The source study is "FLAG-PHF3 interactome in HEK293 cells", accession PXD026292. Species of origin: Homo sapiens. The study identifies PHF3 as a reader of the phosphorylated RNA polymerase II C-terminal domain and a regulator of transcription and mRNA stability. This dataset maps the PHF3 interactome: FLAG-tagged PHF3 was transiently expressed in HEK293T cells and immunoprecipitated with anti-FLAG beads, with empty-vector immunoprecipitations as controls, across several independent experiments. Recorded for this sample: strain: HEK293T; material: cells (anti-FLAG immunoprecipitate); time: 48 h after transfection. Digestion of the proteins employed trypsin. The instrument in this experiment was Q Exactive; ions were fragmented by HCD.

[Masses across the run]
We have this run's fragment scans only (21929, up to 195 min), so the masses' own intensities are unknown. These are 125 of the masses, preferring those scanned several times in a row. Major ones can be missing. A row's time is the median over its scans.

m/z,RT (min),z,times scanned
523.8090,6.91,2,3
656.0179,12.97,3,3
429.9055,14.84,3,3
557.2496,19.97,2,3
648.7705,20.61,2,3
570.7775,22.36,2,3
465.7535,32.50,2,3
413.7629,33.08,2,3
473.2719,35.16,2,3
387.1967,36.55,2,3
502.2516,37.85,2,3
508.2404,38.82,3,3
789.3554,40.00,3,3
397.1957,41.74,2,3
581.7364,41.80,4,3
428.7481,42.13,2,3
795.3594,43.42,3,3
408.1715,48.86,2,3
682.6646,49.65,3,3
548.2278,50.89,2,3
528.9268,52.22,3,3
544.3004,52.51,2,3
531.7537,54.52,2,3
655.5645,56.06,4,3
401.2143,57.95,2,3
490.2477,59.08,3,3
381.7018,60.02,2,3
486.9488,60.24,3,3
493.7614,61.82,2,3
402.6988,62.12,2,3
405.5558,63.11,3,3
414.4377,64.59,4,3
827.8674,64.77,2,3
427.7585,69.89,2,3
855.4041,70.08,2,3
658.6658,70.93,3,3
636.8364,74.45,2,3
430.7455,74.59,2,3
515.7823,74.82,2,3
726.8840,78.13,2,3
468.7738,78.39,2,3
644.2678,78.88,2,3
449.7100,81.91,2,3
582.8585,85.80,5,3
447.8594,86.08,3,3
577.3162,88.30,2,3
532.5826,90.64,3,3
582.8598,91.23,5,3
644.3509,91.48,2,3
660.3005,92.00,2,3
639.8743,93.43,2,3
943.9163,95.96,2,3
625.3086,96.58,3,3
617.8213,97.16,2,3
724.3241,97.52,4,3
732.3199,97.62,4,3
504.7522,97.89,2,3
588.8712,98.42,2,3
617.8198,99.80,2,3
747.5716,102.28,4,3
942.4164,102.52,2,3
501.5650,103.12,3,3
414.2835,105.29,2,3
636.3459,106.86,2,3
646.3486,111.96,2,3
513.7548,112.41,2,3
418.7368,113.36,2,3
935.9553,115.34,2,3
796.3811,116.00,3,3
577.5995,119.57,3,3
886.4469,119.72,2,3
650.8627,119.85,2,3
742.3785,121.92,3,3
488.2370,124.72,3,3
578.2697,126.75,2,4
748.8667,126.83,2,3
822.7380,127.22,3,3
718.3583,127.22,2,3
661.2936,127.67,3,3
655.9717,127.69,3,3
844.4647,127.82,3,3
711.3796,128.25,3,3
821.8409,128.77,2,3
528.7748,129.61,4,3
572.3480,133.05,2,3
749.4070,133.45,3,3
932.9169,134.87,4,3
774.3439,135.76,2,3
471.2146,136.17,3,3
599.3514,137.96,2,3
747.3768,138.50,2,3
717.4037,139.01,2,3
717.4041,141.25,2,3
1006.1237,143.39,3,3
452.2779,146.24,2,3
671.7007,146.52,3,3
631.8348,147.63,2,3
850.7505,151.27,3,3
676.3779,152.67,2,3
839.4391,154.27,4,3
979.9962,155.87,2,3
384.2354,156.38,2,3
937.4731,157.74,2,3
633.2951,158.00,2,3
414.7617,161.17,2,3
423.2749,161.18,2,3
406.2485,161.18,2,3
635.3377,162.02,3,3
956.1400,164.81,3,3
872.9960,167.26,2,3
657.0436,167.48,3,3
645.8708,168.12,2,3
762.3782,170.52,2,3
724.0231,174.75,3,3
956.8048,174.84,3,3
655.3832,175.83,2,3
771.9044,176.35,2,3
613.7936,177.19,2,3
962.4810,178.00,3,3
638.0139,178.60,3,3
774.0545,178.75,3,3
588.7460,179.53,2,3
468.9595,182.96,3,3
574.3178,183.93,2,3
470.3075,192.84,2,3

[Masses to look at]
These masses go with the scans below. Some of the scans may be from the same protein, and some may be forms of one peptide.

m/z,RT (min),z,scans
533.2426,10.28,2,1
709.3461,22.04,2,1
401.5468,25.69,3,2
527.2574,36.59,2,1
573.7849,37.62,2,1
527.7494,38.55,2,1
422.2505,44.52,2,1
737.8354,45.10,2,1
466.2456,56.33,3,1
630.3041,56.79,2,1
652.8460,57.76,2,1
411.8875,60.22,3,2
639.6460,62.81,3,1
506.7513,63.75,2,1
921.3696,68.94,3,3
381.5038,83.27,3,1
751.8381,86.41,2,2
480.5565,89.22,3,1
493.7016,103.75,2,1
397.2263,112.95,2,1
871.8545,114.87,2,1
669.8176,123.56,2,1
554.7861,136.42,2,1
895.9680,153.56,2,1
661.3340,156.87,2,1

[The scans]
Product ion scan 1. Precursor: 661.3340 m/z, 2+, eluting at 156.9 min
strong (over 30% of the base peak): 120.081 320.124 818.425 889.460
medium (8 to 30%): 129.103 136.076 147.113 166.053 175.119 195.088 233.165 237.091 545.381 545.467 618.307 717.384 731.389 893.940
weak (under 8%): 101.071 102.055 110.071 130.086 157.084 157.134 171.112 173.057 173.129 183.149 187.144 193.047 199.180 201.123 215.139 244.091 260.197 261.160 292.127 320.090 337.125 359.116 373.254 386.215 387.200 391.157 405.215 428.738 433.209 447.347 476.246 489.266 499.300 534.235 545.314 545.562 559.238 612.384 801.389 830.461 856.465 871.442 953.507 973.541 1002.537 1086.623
Matches: {"GDFLASLENDIK": "99%"}
From: Vesicle-fusing ATPase (NSF, P46459)
Assignments:
102.055,imm. E
120.081,imm. F
129.103,y1-H2O
130.086,y1-NH3
147.113,y1
173.057,b2
173.129,internal SL-CO
201.123,internal SL
233.165,internal FL-CO
244.091,internal EN
260.197,y2
261.160,internal FL
292.127,a3
320.124,b3
405.215,a4
433.209,b4
489.266,y4
618.307,y5
731.389,y6
801.389,y7-NH3
818.425,y7
871.442,y8-H2O
889.460,y8
1002.537,y9

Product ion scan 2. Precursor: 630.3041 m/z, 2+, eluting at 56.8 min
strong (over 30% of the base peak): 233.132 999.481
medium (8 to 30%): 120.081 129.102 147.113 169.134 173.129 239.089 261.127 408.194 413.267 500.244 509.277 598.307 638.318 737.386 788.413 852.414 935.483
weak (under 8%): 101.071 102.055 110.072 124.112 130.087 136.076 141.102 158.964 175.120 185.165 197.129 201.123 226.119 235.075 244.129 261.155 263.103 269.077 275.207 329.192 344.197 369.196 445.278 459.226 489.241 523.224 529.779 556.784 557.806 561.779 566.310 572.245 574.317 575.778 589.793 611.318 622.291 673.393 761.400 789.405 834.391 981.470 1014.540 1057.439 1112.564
Matches: {"M(+15.99)IFDVESM(+15.99)KK": "99%"}
From: Poly [ADP-ribose] polymerase 1 (PARP1, P09874)
Assignments:
102.055,imm. E
120.081,imm. F
129.102,y1-H2O
130.087,y1-NH3
147.113,y1
197.129,b2-CH4SO
233.132,a2
235.075,internal SM(+15.99)
261.127,b2
263.103,internal FD
275.207,y2
344.197,b3-CH4SO
369.196,y6²⁺
408.194,b3
445.278,y4-CH4SO
459.226,b4-CH4SO
500.244,y8²⁺
509.277,y4
523.224,b4
556.784,y9²⁺
574.317,y5-CH4SO
598.307,parent-CH4SO²⁺
622.291,b5
638.318,y5
673.393,y6-CH4SO
737.386,y6
788.413,y7-CH4SO
852.414,y7
935.483,y8-CH4SO
981.470,y8-H2O
999.481,y8
1112.564,y9

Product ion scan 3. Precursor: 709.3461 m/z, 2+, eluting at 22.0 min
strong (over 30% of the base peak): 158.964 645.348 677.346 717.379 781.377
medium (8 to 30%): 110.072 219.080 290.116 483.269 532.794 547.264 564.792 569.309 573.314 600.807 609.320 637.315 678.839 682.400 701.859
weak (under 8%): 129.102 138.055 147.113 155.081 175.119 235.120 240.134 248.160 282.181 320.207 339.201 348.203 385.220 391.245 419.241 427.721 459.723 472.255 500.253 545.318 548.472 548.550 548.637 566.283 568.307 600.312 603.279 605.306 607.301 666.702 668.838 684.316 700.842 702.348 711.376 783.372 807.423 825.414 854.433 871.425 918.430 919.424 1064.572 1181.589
Matches: {"AM(+15.99)APLHPHPAGM(+15.99)R": "99%"}
From: Polymerase delta-interacting protein 3 (POLDIP3, Q9BY77)
Assignments:
110.072,imm. H
155.081,b2-CH4SO
175.119,y1
219.080,b2
282.181,internal APL
290.116,b3
348.203,internal PLH
419.241,internal APLH
427.721,y8-CH4SO²⁺
459.723,y8²⁺
472.255,a5
483.269,y5-CH4SO
500.253,b5
532.794,y10-CH4SO²⁺
547.264,y5
564.792,y10²⁺
568.307,y11-CH4SO²⁺
573.314,b6-CH4SO
600.312,y11²⁺
609.320,a6
637.315,b6
677.346,parent-CH4SO²⁺
684.316,y6
700.842,parent-NH3²⁺
717.379,y7-CH4SO
781.377,y7
807.423,b8-CH4SO
854.433,y8-CH4SO
871.425,b8
918.430,y8
1064.572,y10-CH4SO

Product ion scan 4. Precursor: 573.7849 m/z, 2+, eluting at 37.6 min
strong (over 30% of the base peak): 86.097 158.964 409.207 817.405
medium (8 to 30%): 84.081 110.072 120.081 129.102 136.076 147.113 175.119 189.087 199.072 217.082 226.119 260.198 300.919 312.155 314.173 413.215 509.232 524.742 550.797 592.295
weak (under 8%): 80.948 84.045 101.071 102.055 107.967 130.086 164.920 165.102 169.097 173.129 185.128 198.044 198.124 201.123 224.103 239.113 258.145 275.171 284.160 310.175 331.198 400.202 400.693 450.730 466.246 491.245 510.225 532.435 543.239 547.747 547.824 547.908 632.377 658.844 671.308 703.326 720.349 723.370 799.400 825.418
Matches: {"DTIPQTSEQK": "99%"}
From: Synergin gamma (SYNRG, Q9UMZ2)
Assignments:
84.045,imm. E-H2O
84.081,imm. K-NH3
86.097,imm. L/I
101.071,imm. Q
102.055,imm. E
129.102,y1-H2O
130.086,y1-NH3
147.113,y1
189.087,a2
198.124,internal PQ-CO
199.072,b2-H2O
217.082,b2
226.119,internal PQ
258.145,y2-NH3
275.171,y2
312.155,b3-H2O
400.202,y7-H2O²⁺
400.693,y7-NH3²⁺
409.207,y7²⁺
491.245,y4
543.239,internal PQTSE
592.295,y5
703.326,y6-NH3
720.349,y6
799.400,y7-H2O
817.405,y7

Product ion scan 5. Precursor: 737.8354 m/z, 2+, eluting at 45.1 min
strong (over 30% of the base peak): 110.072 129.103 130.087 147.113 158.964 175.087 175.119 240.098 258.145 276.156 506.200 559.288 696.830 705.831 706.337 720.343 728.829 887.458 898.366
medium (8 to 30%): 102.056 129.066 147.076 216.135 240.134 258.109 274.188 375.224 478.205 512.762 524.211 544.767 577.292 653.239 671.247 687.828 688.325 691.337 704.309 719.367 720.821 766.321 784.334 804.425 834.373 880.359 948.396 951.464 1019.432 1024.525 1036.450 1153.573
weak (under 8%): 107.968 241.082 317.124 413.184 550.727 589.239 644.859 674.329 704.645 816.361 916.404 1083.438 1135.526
Matches: {"EQEHM(+15.99)INW(+15.99)VEK": "90%"}
From: ATP synthase peripheral stalk subunit b, mitochondrial (ATP5PB, P24539)
Assignments:
102.056,a1
110.072,imm. H
129.103,y1-H2O
130.087,y1-NH3
147.113,y1
240.098,b2-H2O
241.082,b2-NH3
258.109,b2
258.145,y2-H2O
276.156,y2
317.124,internal NW(+15.99)
375.224,y3
506.200,b4-H2O
512.762,y8-CH4SO²⁺
524.211,b4
544.767,y8²⁺
550.727,b8²⁺
559.288,y4-H2O
577.292,y4
653.239,b5-H2O
671.247,b5
691.337,y5
728.829,parent-H2O²⁺
766.321,b6-H2O
784.334,b6
804.425,y6
834.373,b7-CH4SO
880.359,b7-H2O
887.458,y7-CH4SO
898.366,b7
951.464,y7
1024.525,y8-CH4SO
1036.450,b8-CH4SO
1135.526,b9-CH4SO

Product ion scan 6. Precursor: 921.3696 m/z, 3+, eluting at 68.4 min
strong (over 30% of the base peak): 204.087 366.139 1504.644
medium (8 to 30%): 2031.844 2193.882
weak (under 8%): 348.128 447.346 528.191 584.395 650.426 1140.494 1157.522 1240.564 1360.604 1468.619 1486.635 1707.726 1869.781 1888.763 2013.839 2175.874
Matches: no reliable match

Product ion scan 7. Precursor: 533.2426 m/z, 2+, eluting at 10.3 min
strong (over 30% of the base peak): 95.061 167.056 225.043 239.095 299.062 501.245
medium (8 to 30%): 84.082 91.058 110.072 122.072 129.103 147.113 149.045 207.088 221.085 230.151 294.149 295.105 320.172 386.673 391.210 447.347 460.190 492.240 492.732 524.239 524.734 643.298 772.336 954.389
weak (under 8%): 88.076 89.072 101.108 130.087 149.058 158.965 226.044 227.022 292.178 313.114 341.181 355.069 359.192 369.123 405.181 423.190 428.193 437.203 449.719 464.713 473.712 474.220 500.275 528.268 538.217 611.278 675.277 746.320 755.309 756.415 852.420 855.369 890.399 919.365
Matches: unknown

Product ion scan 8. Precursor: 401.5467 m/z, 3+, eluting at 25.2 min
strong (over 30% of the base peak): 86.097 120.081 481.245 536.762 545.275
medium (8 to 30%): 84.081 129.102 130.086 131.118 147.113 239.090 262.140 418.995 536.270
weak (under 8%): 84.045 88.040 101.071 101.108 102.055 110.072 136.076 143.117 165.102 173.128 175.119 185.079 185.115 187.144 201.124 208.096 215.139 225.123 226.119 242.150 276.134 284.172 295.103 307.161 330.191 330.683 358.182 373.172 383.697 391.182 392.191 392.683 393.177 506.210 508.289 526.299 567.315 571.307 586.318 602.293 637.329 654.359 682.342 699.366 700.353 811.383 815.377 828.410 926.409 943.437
Matches: {"KC(+45.99)LREEIHK picked at isotope +1": "50%", "SIQEIQELDK": "20%"}
From: Transmembrane emp24 domain-containing protein 10 (TMED10, P49755), if the peptide is right
Assignments (top candidate):
84.045,imm. E-H2O
84.081,imm. K-NH3
86.097,imm. L/I
101.108,a1
102.055,imm. E
110.072,imm. H
129.102,y1-H2O
130.086,y1-NH3
147.113,y1
284.172,y2
373.172,b3-H2O
391.182,b3
508.289,y4-H2O
526.299,y4
637.329,y5-H2O

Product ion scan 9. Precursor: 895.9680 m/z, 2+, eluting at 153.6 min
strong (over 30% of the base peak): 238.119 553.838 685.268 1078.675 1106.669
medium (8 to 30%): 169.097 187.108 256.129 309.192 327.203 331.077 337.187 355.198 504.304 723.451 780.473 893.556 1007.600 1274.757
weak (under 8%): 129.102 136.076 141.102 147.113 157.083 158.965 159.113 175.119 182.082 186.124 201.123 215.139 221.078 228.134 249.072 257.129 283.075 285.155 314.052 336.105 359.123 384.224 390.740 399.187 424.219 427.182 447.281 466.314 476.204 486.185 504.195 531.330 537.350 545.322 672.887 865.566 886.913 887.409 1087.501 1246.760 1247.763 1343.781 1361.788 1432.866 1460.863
Matches: {"RPLVASVGLNVPASVC(+45.99)Y": "99%"}
From: Cytochrome b-c1 complex subunit Rieske, mitochondrial (UQCRFS1, P47985) (or a close relative)
Assignments:
136.076,imm. Y
141.102,internal PA-CO
159.113,internal SV-CO
169.097,internal PA
182.082,y1
187.108,internal SV
221.078,internal VC(+45.99)-CO
228.134,internal LN
238.119,internal PAS-H2O
249.072,internal VC(+45.99)
256.129,internal PAS
285.155,internal GLN
327.203,internal LNV
331.077,y2
336.105,internal SVC(+45.99)
355.198,internal VPAS
384.224,internal VGLN
390.740,b8²⁺
447.281,b9²⁺
466.314,b4
504.195,internal PASVC(+45.99)
504.304,b10²⁺
537.350,b5
545.322,b11-NH3²⁺
553.838,b11²⁺
672.887,b14-NH3²⁺
685.268,y6
723.451,b7
780.473,b8
865.566,a9
893.556,b9
1007.600,b10
1078.675,a11
1106.669,b11
1246.760,a13
1274.757,b13
1343.781,b14-H2O
1361.788,b14
1432.866,a15
1460.863,b15

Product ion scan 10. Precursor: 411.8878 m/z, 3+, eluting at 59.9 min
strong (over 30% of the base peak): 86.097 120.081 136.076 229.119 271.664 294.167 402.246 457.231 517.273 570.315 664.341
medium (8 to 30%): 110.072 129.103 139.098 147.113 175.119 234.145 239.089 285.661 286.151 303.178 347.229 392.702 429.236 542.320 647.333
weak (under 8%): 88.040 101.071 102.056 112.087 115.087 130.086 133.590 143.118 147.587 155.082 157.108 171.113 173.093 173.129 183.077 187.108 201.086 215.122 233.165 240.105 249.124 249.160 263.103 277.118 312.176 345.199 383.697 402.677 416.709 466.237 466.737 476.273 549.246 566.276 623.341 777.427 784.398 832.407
Matches: {"RHYLFDVQR": "99%"}
From: ATP synthase peripheral stalk subunit b, mitochondrial (ATP5PB, P24539)
Assignments:
86.097,imm. L/I
88.040,imm. D
101.071,imm. Q
110.072,imm. H
112.087,imm. R-NH3
120.081,imm. F
136.076,imm. Y
147.587,b2²⁺
157.108,y1-H2O
175.119,y1
229.119,b3²⁺
263.103,internal FD
285.661,b4²⁺
286.151,y2-NH3
294.167,b2
303.178,y2
402.246,y3
416.709,b6²⁺
429.236,a3
457.231,b3
517.273,y4
542.320,a4
570.315,b4
664.341,y5
777.427,y6
832.407,b6

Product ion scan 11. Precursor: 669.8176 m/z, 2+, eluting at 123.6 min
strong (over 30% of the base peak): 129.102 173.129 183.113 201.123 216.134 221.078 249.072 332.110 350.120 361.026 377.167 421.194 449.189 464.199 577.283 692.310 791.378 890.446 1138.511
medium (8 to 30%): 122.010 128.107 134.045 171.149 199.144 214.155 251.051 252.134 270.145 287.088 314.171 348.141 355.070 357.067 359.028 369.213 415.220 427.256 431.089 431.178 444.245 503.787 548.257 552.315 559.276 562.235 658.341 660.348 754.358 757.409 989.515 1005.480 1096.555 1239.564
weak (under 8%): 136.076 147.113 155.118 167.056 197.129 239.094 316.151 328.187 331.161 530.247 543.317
Matches: {"VTC(+45.99)VVVDISKDD": "99%"}
Assignments:
134.045,y1
171.149,internal VV-CO
173.129,a2
183.113,b2-H2O
199.144,internal VV
201.123,b2
216.134,internal SK
249.072,y2
251.051,internal TC(+45.99)
314.171,internal VVD
316.151,internal DIS
328.187,internal VDI
331.161,internal SKD
332.110,b3-H2O
348.141,internal C(+45.99)VV
350.120,b3
377.167,y3
415.220,internal VDIS
421.194,a4
427.256,internal VVDI
431.178,b4-H2O
444.245,internal DISK
449.189,b4
464.199,y4
530.247,b5-H2O
548.257,b5
559.276,y5-H2O
577.283,y5
692.310,y6
791.378,y7
890.446,y8
989.515,y9
1138.511,y10
1239.564,y11

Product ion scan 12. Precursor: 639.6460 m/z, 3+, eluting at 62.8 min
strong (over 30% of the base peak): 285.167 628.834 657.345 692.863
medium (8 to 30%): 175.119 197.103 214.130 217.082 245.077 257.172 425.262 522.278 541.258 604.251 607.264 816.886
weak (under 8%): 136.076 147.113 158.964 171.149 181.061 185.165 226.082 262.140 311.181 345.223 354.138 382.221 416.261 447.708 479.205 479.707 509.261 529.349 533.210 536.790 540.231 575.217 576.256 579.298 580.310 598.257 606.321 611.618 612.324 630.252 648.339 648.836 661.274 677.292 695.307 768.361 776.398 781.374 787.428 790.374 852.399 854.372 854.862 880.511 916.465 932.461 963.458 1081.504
Matches: {"GRAPC(+47.98)AGPSREEELAAVR": "90%"}
From: Multiple myeloma tumor-associated protein 2 (MMTAG2, Q9BU76)
Assignments:
175.119,y1
197.103,b2-NH3
214.130,b2
257.172,a3
285.167,b3
345.223,y3
382.221,b4
416.261,y4
529.349,y5
533.210,b5
536.790,y9²⁺
576.256,a6
580.310,y10²⁺
604.251,b6
628.834,y11²⁺
648.339,y12-H2O²⁺
648.836,y12-NH3²⁺
657.345,y12²⁺
661.274,b7
692.863,y13²⁺
768.361,y14²⁺
787.428,y7
816.886,y15²⁺
852.399,y16²⁺
916.465,y8

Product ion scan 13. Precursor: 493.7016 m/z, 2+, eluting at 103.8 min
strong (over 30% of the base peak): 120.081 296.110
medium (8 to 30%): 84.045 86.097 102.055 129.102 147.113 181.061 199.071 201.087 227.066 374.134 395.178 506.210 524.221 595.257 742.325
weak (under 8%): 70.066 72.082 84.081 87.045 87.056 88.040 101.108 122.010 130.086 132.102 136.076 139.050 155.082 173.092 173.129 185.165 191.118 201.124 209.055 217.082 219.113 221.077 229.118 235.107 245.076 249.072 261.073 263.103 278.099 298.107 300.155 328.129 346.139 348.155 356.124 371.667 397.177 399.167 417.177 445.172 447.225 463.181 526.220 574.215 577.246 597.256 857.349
Matches: {"EDFAEVC(+45.99)K": "99%"}
From: Multiple myeloma tumor-associated protein 2 (MMTAG2, Q9BU76)
Assignments:
72.082,imm. V
84.045,imm. E-H2O
84.081,imm. K-NH3
88.040,imm. D
101.108,imm. K
102.055,a1
120.081,imm. F
129.102,y1-H2O
130.086,y1-NH3
147.113,y1
173.092,internal AE-CO
191.118,internal FA-CO
201.087,internal AE
201.124,internal EV-CO
217.082,a2
219.113,internal FA
221.077,internal VC(+45.99)-CO
227.066,b2-H2O
229.118,internal EV
235.107,internal DF-CO
245.076,b2
249.072,internal VC(+45.99)
263.103,internal DF
278.099,y2-H2O
296.110,y2
300.155,internal AEV
348.155,internal FAE
371.667,y6²⁺
374.134,b3-H2O
395.178,y3
445.172,b4-H2O
447.225,internal FAEV
463.181,b4
506.210,y4-H2O
524.221,y4
574.215,b5-H2O
577.246,y5-H2O
595.257,y5
742.325,y6
857.349,y7

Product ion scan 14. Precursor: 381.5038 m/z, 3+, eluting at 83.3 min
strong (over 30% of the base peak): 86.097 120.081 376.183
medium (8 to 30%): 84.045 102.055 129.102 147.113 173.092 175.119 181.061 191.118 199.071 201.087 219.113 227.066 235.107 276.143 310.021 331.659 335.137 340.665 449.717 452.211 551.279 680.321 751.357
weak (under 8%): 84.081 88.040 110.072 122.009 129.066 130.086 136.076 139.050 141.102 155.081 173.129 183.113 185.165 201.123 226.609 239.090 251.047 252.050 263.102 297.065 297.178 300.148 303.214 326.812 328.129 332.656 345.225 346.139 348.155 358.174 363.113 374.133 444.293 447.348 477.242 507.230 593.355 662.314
Against scan 13, the neutral mass is about 156.10 Da heavier. Moved by the same mass: scan 13's y1 to 303.214 (y2 here), y2 to 452.211 (y3 here), y3 to 551.279 (y4 here), y4 to 680.321 (y5 here), y5 to 751.357 (y6 here).
Matches: {"EDFAEVC(+45.99)KR": "99%"}
From: Multiple myeloma tumor-associated protein 2 (MMTAG2, Q9BU76)
Assignments:
84.045,imm. E-H2O
84.081,imm. K-NH3
88.040,imm. D
102.055,a1
120.081,imm. F
173.092,internal AE-CO
175.119,y1
191.118,internal FA-CO
201.087,internal AE
219.113,internal FA
226.609,y3²⁺
227.066,b2-H2O
235.107,internal DF-CO
263.102,internal DF
276.143,y4²⁺
300.148,y7³⁺
303.214,y2
331.659,y5-H2O²⁺
340.665,y5²⁺
348.155,internal FAE
374.133,b3-H2O
376.183,y6²⁺
449.717,y7²⁺
452.211,y3
507.230,y8²⁺
551.279,y4
662.314,y5-H2O
680.321,y5
751.357,y6

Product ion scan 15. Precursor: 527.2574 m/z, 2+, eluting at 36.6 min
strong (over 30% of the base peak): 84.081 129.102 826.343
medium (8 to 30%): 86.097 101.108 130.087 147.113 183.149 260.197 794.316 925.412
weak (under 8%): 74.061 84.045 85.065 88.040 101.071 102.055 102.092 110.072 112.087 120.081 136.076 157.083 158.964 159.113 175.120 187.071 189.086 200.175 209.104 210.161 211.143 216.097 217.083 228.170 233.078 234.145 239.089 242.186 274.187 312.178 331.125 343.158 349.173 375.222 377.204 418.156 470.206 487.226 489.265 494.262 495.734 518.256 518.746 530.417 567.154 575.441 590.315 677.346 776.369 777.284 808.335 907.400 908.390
Matches: {"KVC(+45.99)STNDLK": "99%"}
From: Poly [ADP-ribose] polymerase 1 (PARP1, P09874)
Assignments:
74.061,imm. T
84.081,imm. K-NH3
86.097,imm. L/I
88.040,imm. D
101.108,a1
129.102,y1-H2O
130.087,y1-NH3
147.113,y1
189.086,internal ST
200.175,a2
210.161,b2-H2O
211.143,b2-NH3
216.097,internal TN
228.170,b2
242.186,y2-H2O
260.197,y2
331.125,internal TND
343.158,internal NDL
349.173,a3
375.222,y3
418.156,internal STND
489.265,y4
518.256,parent-H2O²⁺
518.746,parent-NH3²⁺
590.315,y5
677.346,y6
777.284,b7-NH3
794.316,b7
808.335,y7-H2O
826.343,y7
907.400,b8
908.390,y8-NH3
925.412,y8

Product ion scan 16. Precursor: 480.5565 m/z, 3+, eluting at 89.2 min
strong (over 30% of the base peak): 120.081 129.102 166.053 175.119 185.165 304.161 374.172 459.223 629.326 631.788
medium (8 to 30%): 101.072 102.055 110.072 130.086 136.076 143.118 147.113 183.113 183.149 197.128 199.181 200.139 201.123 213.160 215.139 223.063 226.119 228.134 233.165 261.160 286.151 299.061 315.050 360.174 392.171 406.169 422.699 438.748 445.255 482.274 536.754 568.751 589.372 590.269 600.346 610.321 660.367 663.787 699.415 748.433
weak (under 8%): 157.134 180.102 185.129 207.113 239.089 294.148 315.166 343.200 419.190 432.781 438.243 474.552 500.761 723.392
Matches: {"IM(+15.99)NVIGEPIDER and a calcium ion in place of two protons (+37.947 Da), position not fixed by the fragments": "90%"}
From: ATP synthase F(1) complex subunit beta, mitochondrial (ATP5F1B, P06576)
Assignments:
102.055,imm. E
175.119,y1
197.128,b2-CH4SO
286.151,y2-H2O
304.161,y2
315.166,y5²⁺
419.190,y3
459.223,parent-CH4SO³⁺
474.552,parent-H2O³⁺
590.269,y10²⁺
629.326,y5
631.788,y11-CH4SO²⁺
663.787,y11²⁺

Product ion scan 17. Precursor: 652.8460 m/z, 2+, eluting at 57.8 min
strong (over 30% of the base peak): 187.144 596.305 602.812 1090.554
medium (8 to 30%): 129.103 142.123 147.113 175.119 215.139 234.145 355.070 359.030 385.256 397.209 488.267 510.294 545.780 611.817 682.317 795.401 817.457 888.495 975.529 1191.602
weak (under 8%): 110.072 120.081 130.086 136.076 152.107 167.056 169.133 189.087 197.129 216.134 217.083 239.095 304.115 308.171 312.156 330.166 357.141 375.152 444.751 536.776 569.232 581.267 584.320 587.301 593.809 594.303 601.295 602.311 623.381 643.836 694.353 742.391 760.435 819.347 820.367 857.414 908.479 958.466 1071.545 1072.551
Matches: {"ITDSAGHILYSK": "99%"}
From: Transmembrane emp24 domain-containing protein 10 (TMED10, P49755)
Assignments:
110.072,imm. H
129.103,y1-H2O
130.086,y1-NH3
136.076,imm. Y
147.113,y1
187.144,a2
189.087,internal TD-CO
197.129,b2-H2O
215.139,b2
216.134,y2-H2O
217.083,internal TD
234.145,y2
304.115,internal TDS
308.171,internal GHI
312.156,b3-H2O
330.166,b3
375.152,internal TDSA
397.209,y3
444.751,y8²⁺
488.267,y9²⁺
510.294,y4
536.776,y10-H2O²⁺
545.780,y10²⁺
587.301,y11-H2O²⁺
596.305,y11²⁺
623.381,y5
643.836,parent-H2O²⁺
682.317,b7
760.435,y6
795.401,b8
817.457,y7
888.495,y8
908.479,b9
975.529,y9
1071.545,b10
1072.551,y10-H2O
1090.554,y10
1191.602,y11

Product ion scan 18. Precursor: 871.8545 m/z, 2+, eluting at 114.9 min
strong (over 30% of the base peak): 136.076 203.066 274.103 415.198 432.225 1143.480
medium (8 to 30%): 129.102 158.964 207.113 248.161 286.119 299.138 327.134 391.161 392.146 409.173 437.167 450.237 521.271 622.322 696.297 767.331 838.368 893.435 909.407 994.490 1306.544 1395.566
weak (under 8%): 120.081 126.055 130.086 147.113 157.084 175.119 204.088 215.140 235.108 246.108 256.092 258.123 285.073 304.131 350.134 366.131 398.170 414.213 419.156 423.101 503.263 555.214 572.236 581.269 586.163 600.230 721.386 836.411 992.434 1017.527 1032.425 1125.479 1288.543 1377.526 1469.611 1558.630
Matches: {"SDAYYC(+45.99)TGDVTAW(+15.99)TK": "90%"}
From: Poly [ADP-ribose] polymerase 1 (PARP1, P09874)
Assignments:
129.102,y1-H2O
130.086,y1-NH3
136.076,imm. Y
147.113,y1
203.066,b2
207.113,internal AY-CO
235.108,internal AY
246.108,a3
248.161,y2
256.092,b3-H2O
274.103,b3
286.119,internal W(+15.99)T-H2O
299.138,internal YY-CO
304.131,internal W(+15.99)T
327.134,internal YY
350.134,internal DAY
398.170,internal AYY
409.173,a4
419.156,b4-H2O
423.101,internal C(+45.99)TGD
432.225,y3-H2O
437.167,b4
450.237,y3
503.263,y4-H2O
521.271,y4
572.236,a5
600.230,b5
622.322,y5
721.386,y6
836.411,y7
893.435,y8
994.490,y9
1125.479,y10-H2O
1143.480,y10
1288.543,y11-H2O
1306.544,y11
1469.611,y12

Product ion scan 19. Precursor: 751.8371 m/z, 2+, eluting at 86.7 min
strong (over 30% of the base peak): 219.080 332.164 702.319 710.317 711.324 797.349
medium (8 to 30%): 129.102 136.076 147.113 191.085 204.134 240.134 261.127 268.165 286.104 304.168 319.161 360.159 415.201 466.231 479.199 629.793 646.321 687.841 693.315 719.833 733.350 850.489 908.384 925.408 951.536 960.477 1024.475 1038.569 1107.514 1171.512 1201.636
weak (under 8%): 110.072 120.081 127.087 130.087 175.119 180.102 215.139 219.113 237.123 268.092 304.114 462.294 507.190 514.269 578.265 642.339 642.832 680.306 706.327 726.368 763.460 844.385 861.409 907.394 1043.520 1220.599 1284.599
Matches: {"MAIM(+31.99)VQSPM(+15.99)FDGK": "85%"}
From: Poly [ADP-ribose] polymerase 1 (PARP1, P09874)
Assignments:
120.081,imm. F
129.102,y1-H2O
130.087,y1-NH3
147.113,y1
204.134,y2
319.161,y3
466.231,y4
479.199,b4
507.190,internal PM(+15.99)FD
578.265,b5
646.321,y6-CH4SO
706.327,b6
710.317,y6
719.833,parent-CH4SO²⁺
733.350,y7-CH4SO
797.349,y7
861.409,y8-CH4SO
907.394,y8-H2O
908.384,y8-NH3
925.408,y8
960.477,y9-CH4SO
1024.475,y9

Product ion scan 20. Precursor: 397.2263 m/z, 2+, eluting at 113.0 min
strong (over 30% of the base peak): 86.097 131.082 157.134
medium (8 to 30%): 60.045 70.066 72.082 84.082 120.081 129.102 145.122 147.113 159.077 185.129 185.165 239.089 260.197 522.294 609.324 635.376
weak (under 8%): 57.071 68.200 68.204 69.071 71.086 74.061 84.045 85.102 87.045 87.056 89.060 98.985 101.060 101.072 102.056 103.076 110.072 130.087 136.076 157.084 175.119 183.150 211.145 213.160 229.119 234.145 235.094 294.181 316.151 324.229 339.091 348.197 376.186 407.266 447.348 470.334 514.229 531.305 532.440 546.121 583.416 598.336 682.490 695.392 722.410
Matches: {"ALSDLFK": "99%"}
From: Midasin (MDN1, Q9NU22)
Assignments:
60.045,imm. S
84.082,imm. K-NH3
86.097,imm. L/I
120.081,imm. F
129.102,y1-H2O
130.087,y1-NH3
147.113,y1
157.134,a2
185.129,b2
229.119,internal DL
294.181,y2
316.151,internal LSD
376.186,internal DLF
407.266,y3
522.294,y4
609.324,y5
722.410,y6

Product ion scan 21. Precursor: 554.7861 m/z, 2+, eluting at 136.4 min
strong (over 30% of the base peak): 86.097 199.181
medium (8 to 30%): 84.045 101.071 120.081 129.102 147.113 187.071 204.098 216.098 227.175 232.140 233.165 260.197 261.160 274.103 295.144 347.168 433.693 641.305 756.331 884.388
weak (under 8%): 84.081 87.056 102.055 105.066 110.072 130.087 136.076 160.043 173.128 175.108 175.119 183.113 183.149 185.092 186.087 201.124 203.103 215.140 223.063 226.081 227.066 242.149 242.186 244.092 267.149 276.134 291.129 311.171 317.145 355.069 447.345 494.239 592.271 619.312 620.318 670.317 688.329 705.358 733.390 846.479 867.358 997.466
Matches: {"TTNFAGILSQG": "90%"}
From: Poly [ADP-ribose] polymerase 1 (PARP1, P09874)
Assignments:
84.045,imm. Q-NH3
86.097,imm. L/I
87.056,imm. N
101.071,imm. Q
120.081,imm. F
175.108,a2
185.092,b2-H2O
186.087,y2-H2O
187.071,y2-NH3
203.103,b2
204.098,y2
242.149,internal AGI
274.103,y3-NH3
276.134,internal FAG
291.129,y3
317.145,b3
592.271,b6
688.329,b7-NH3
705.358,b7

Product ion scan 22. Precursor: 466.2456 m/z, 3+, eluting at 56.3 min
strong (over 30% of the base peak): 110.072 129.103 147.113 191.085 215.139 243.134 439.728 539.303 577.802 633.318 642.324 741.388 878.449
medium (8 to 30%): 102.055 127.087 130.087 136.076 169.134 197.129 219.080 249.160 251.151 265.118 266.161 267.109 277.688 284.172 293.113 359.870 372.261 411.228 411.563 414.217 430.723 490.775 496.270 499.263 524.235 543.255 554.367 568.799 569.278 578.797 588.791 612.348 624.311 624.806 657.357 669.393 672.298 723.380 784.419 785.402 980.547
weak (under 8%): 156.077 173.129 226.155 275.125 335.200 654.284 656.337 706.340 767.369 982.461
Matches: no confident match

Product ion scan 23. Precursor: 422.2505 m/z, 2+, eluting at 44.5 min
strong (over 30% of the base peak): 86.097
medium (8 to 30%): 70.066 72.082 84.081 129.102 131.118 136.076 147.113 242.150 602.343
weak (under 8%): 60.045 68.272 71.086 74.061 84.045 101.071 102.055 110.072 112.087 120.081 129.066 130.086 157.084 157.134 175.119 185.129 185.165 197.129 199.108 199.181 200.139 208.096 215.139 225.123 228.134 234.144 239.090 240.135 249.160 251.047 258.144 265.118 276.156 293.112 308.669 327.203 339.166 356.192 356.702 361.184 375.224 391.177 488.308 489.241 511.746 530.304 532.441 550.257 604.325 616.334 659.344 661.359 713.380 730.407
Matches: {"LQNLVEK": "99%"}
From: Transcription initiation factor TFIID subunit 4 (TAF4, O00268)
Assignments:
72.082,imm. V
84.045,imm. E-H2O
84.081,imm. K-NH3
86.097,imm. L/I
101.071,imm. Q
102.055,imm. E
129.102,y1-H2O
130.086,y1-NH3
147.113,y1
200.139,internal NL-CO
225.123,b2-NH3
228.134,internal NL
242.150,b2
258.144,y2-H2O
276.156,y2
327.203,internal NLV
339.166,b3-NH3
356.192,b3
356.702,y6-H2O²⁺
375.224,y3
488.308,y4
713.380,y6-NH3
730.407,y6

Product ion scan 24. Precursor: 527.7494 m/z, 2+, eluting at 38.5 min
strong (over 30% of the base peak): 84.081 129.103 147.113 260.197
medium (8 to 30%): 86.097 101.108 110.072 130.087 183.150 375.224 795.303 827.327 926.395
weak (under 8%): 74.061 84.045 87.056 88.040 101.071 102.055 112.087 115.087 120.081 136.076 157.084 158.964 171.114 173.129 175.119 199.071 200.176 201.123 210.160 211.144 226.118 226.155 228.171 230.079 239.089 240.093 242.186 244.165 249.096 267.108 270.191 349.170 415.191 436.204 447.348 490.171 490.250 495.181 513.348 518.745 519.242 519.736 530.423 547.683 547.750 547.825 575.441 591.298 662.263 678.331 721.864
Relative to scan 15, the neutral mass is about 0.98 Da heavier. The peaks in common include that scan's b2, y1, y2 and y3. Moved by the same mass: scan 15's b7 to 795.303, y4 to 490.250, y5 to 591.298, y6 to 678.331, y7 to 827.327.
Matches: {"KVC(+45.99)STN(+0.98)DLK": "99%"}
From: Poly [ADP-ribose] polymerase 1 (PARP1, P09874)
Assignments:
74.061,imm. T
84.081,imm. K-NH3
86.097,imm. L/I
88.040,imm. D
101.108,a1
129.103,y1-H2O
130.087,y1-NH3
147.113,y1
200.176,a2
210.160,b2-H2O
211.144,b2-NH3
228.171,b2
242.186,y2-H2O
260.197,y2
349.170,a3
375.224,y3
490.250,y4
518.745,parent-H2O²⁺
591.298,y5
662.263,b6-H2O
678.331,y6
795.303,b7
827.327,y7
926.395,y8

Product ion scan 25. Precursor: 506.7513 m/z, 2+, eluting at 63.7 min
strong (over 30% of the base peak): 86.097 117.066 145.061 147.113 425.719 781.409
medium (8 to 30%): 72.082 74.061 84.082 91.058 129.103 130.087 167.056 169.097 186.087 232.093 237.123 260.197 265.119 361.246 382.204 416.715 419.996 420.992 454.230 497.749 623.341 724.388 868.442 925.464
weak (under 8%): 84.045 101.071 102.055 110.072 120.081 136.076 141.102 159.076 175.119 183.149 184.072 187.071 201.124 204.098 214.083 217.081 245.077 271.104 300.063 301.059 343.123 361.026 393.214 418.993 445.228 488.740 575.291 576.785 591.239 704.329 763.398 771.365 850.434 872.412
Matches: no peptide assigned

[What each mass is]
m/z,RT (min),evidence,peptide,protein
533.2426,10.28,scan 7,unknown,-
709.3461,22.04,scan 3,AM(+15.99)APLHPHPAGM(+15.99)R,POLDIP3
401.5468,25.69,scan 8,KC(+45.99)LREEIHK picked at isotope +1 (uncertain),"TMED10, if the peptide is right"
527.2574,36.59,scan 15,KVC(+45.99)STNDLK,PARP1
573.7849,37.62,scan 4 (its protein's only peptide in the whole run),DTIPQTSEQK,SYNRG (rests on one peptide)
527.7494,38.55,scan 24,KVC(+45.99)STN(+0.98)DLK,PARP1
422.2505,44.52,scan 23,LQNLVEK,TAF4
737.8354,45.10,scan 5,EQEHM(+15.99)INW(+15.99)VEK,ATP5PB
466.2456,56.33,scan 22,unknown,-
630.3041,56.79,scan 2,M(+15.99)IFDVESM(+15.99)KK,PARP1
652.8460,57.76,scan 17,ITDSAGHILYSK,TMED10
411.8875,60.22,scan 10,RHYLFDVQR,ATP5PB
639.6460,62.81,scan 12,GRAPC(+47.98)AGPSREEELAAVR,MMTAG2
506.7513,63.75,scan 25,unknown,-
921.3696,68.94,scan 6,unknown,-
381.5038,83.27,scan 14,EDFAEVC(+45.99)KR,MMTAG2
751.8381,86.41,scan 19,MAIM(+31.99)VQSPM(+15.99)FDGK,PARP1
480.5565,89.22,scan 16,IM(+15.99)NVIGEPIDER + a calcium ion in place of two protons (+37.947 Da) (site open),ATP5F1B
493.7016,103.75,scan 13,EDFAEVC(+45.99)K,MMTAG2
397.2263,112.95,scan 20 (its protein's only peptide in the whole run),ALSDLFK,MDN1 (rests on one peptide)
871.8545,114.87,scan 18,SDAYYC(+45.99)TGDVTAW(+15.99)TK,PARP1
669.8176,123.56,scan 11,VTC(+45.99)VVVDISKDD,-
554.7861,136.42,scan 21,TTNFAGILSQG,PARP1
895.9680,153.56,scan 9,RPLVASVGLNVPASVC(+45.99)Y,UQCRFS1 (or a close relative)
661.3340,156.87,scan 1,GDFLASLENDIK,NSF

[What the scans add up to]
- Scans 2, 15, 18, 19, 21 and 24: 5 peptides of Poly [ADP-ribose] polymerase 1 (PARP1, P09874). These scans cover residues 35-47, 254-262, 306-320, 675-684 and 866-876 of its 1014 residues.
- Scans 5 and 10: 2 peptides of ATP synthase peripheral stalk subunit b, mitochondrial (ATP5PB, P24539). These scans cover residues 163-171 and 211-221 of its 256 residues.
- Scans 12, 13 and 14: 3 peptides of Multiple myeloma tumor-associated protein 2 (MMTAG2, Q9BU76). These scans cover residues 54-71 and 97-105 of its 263 residues.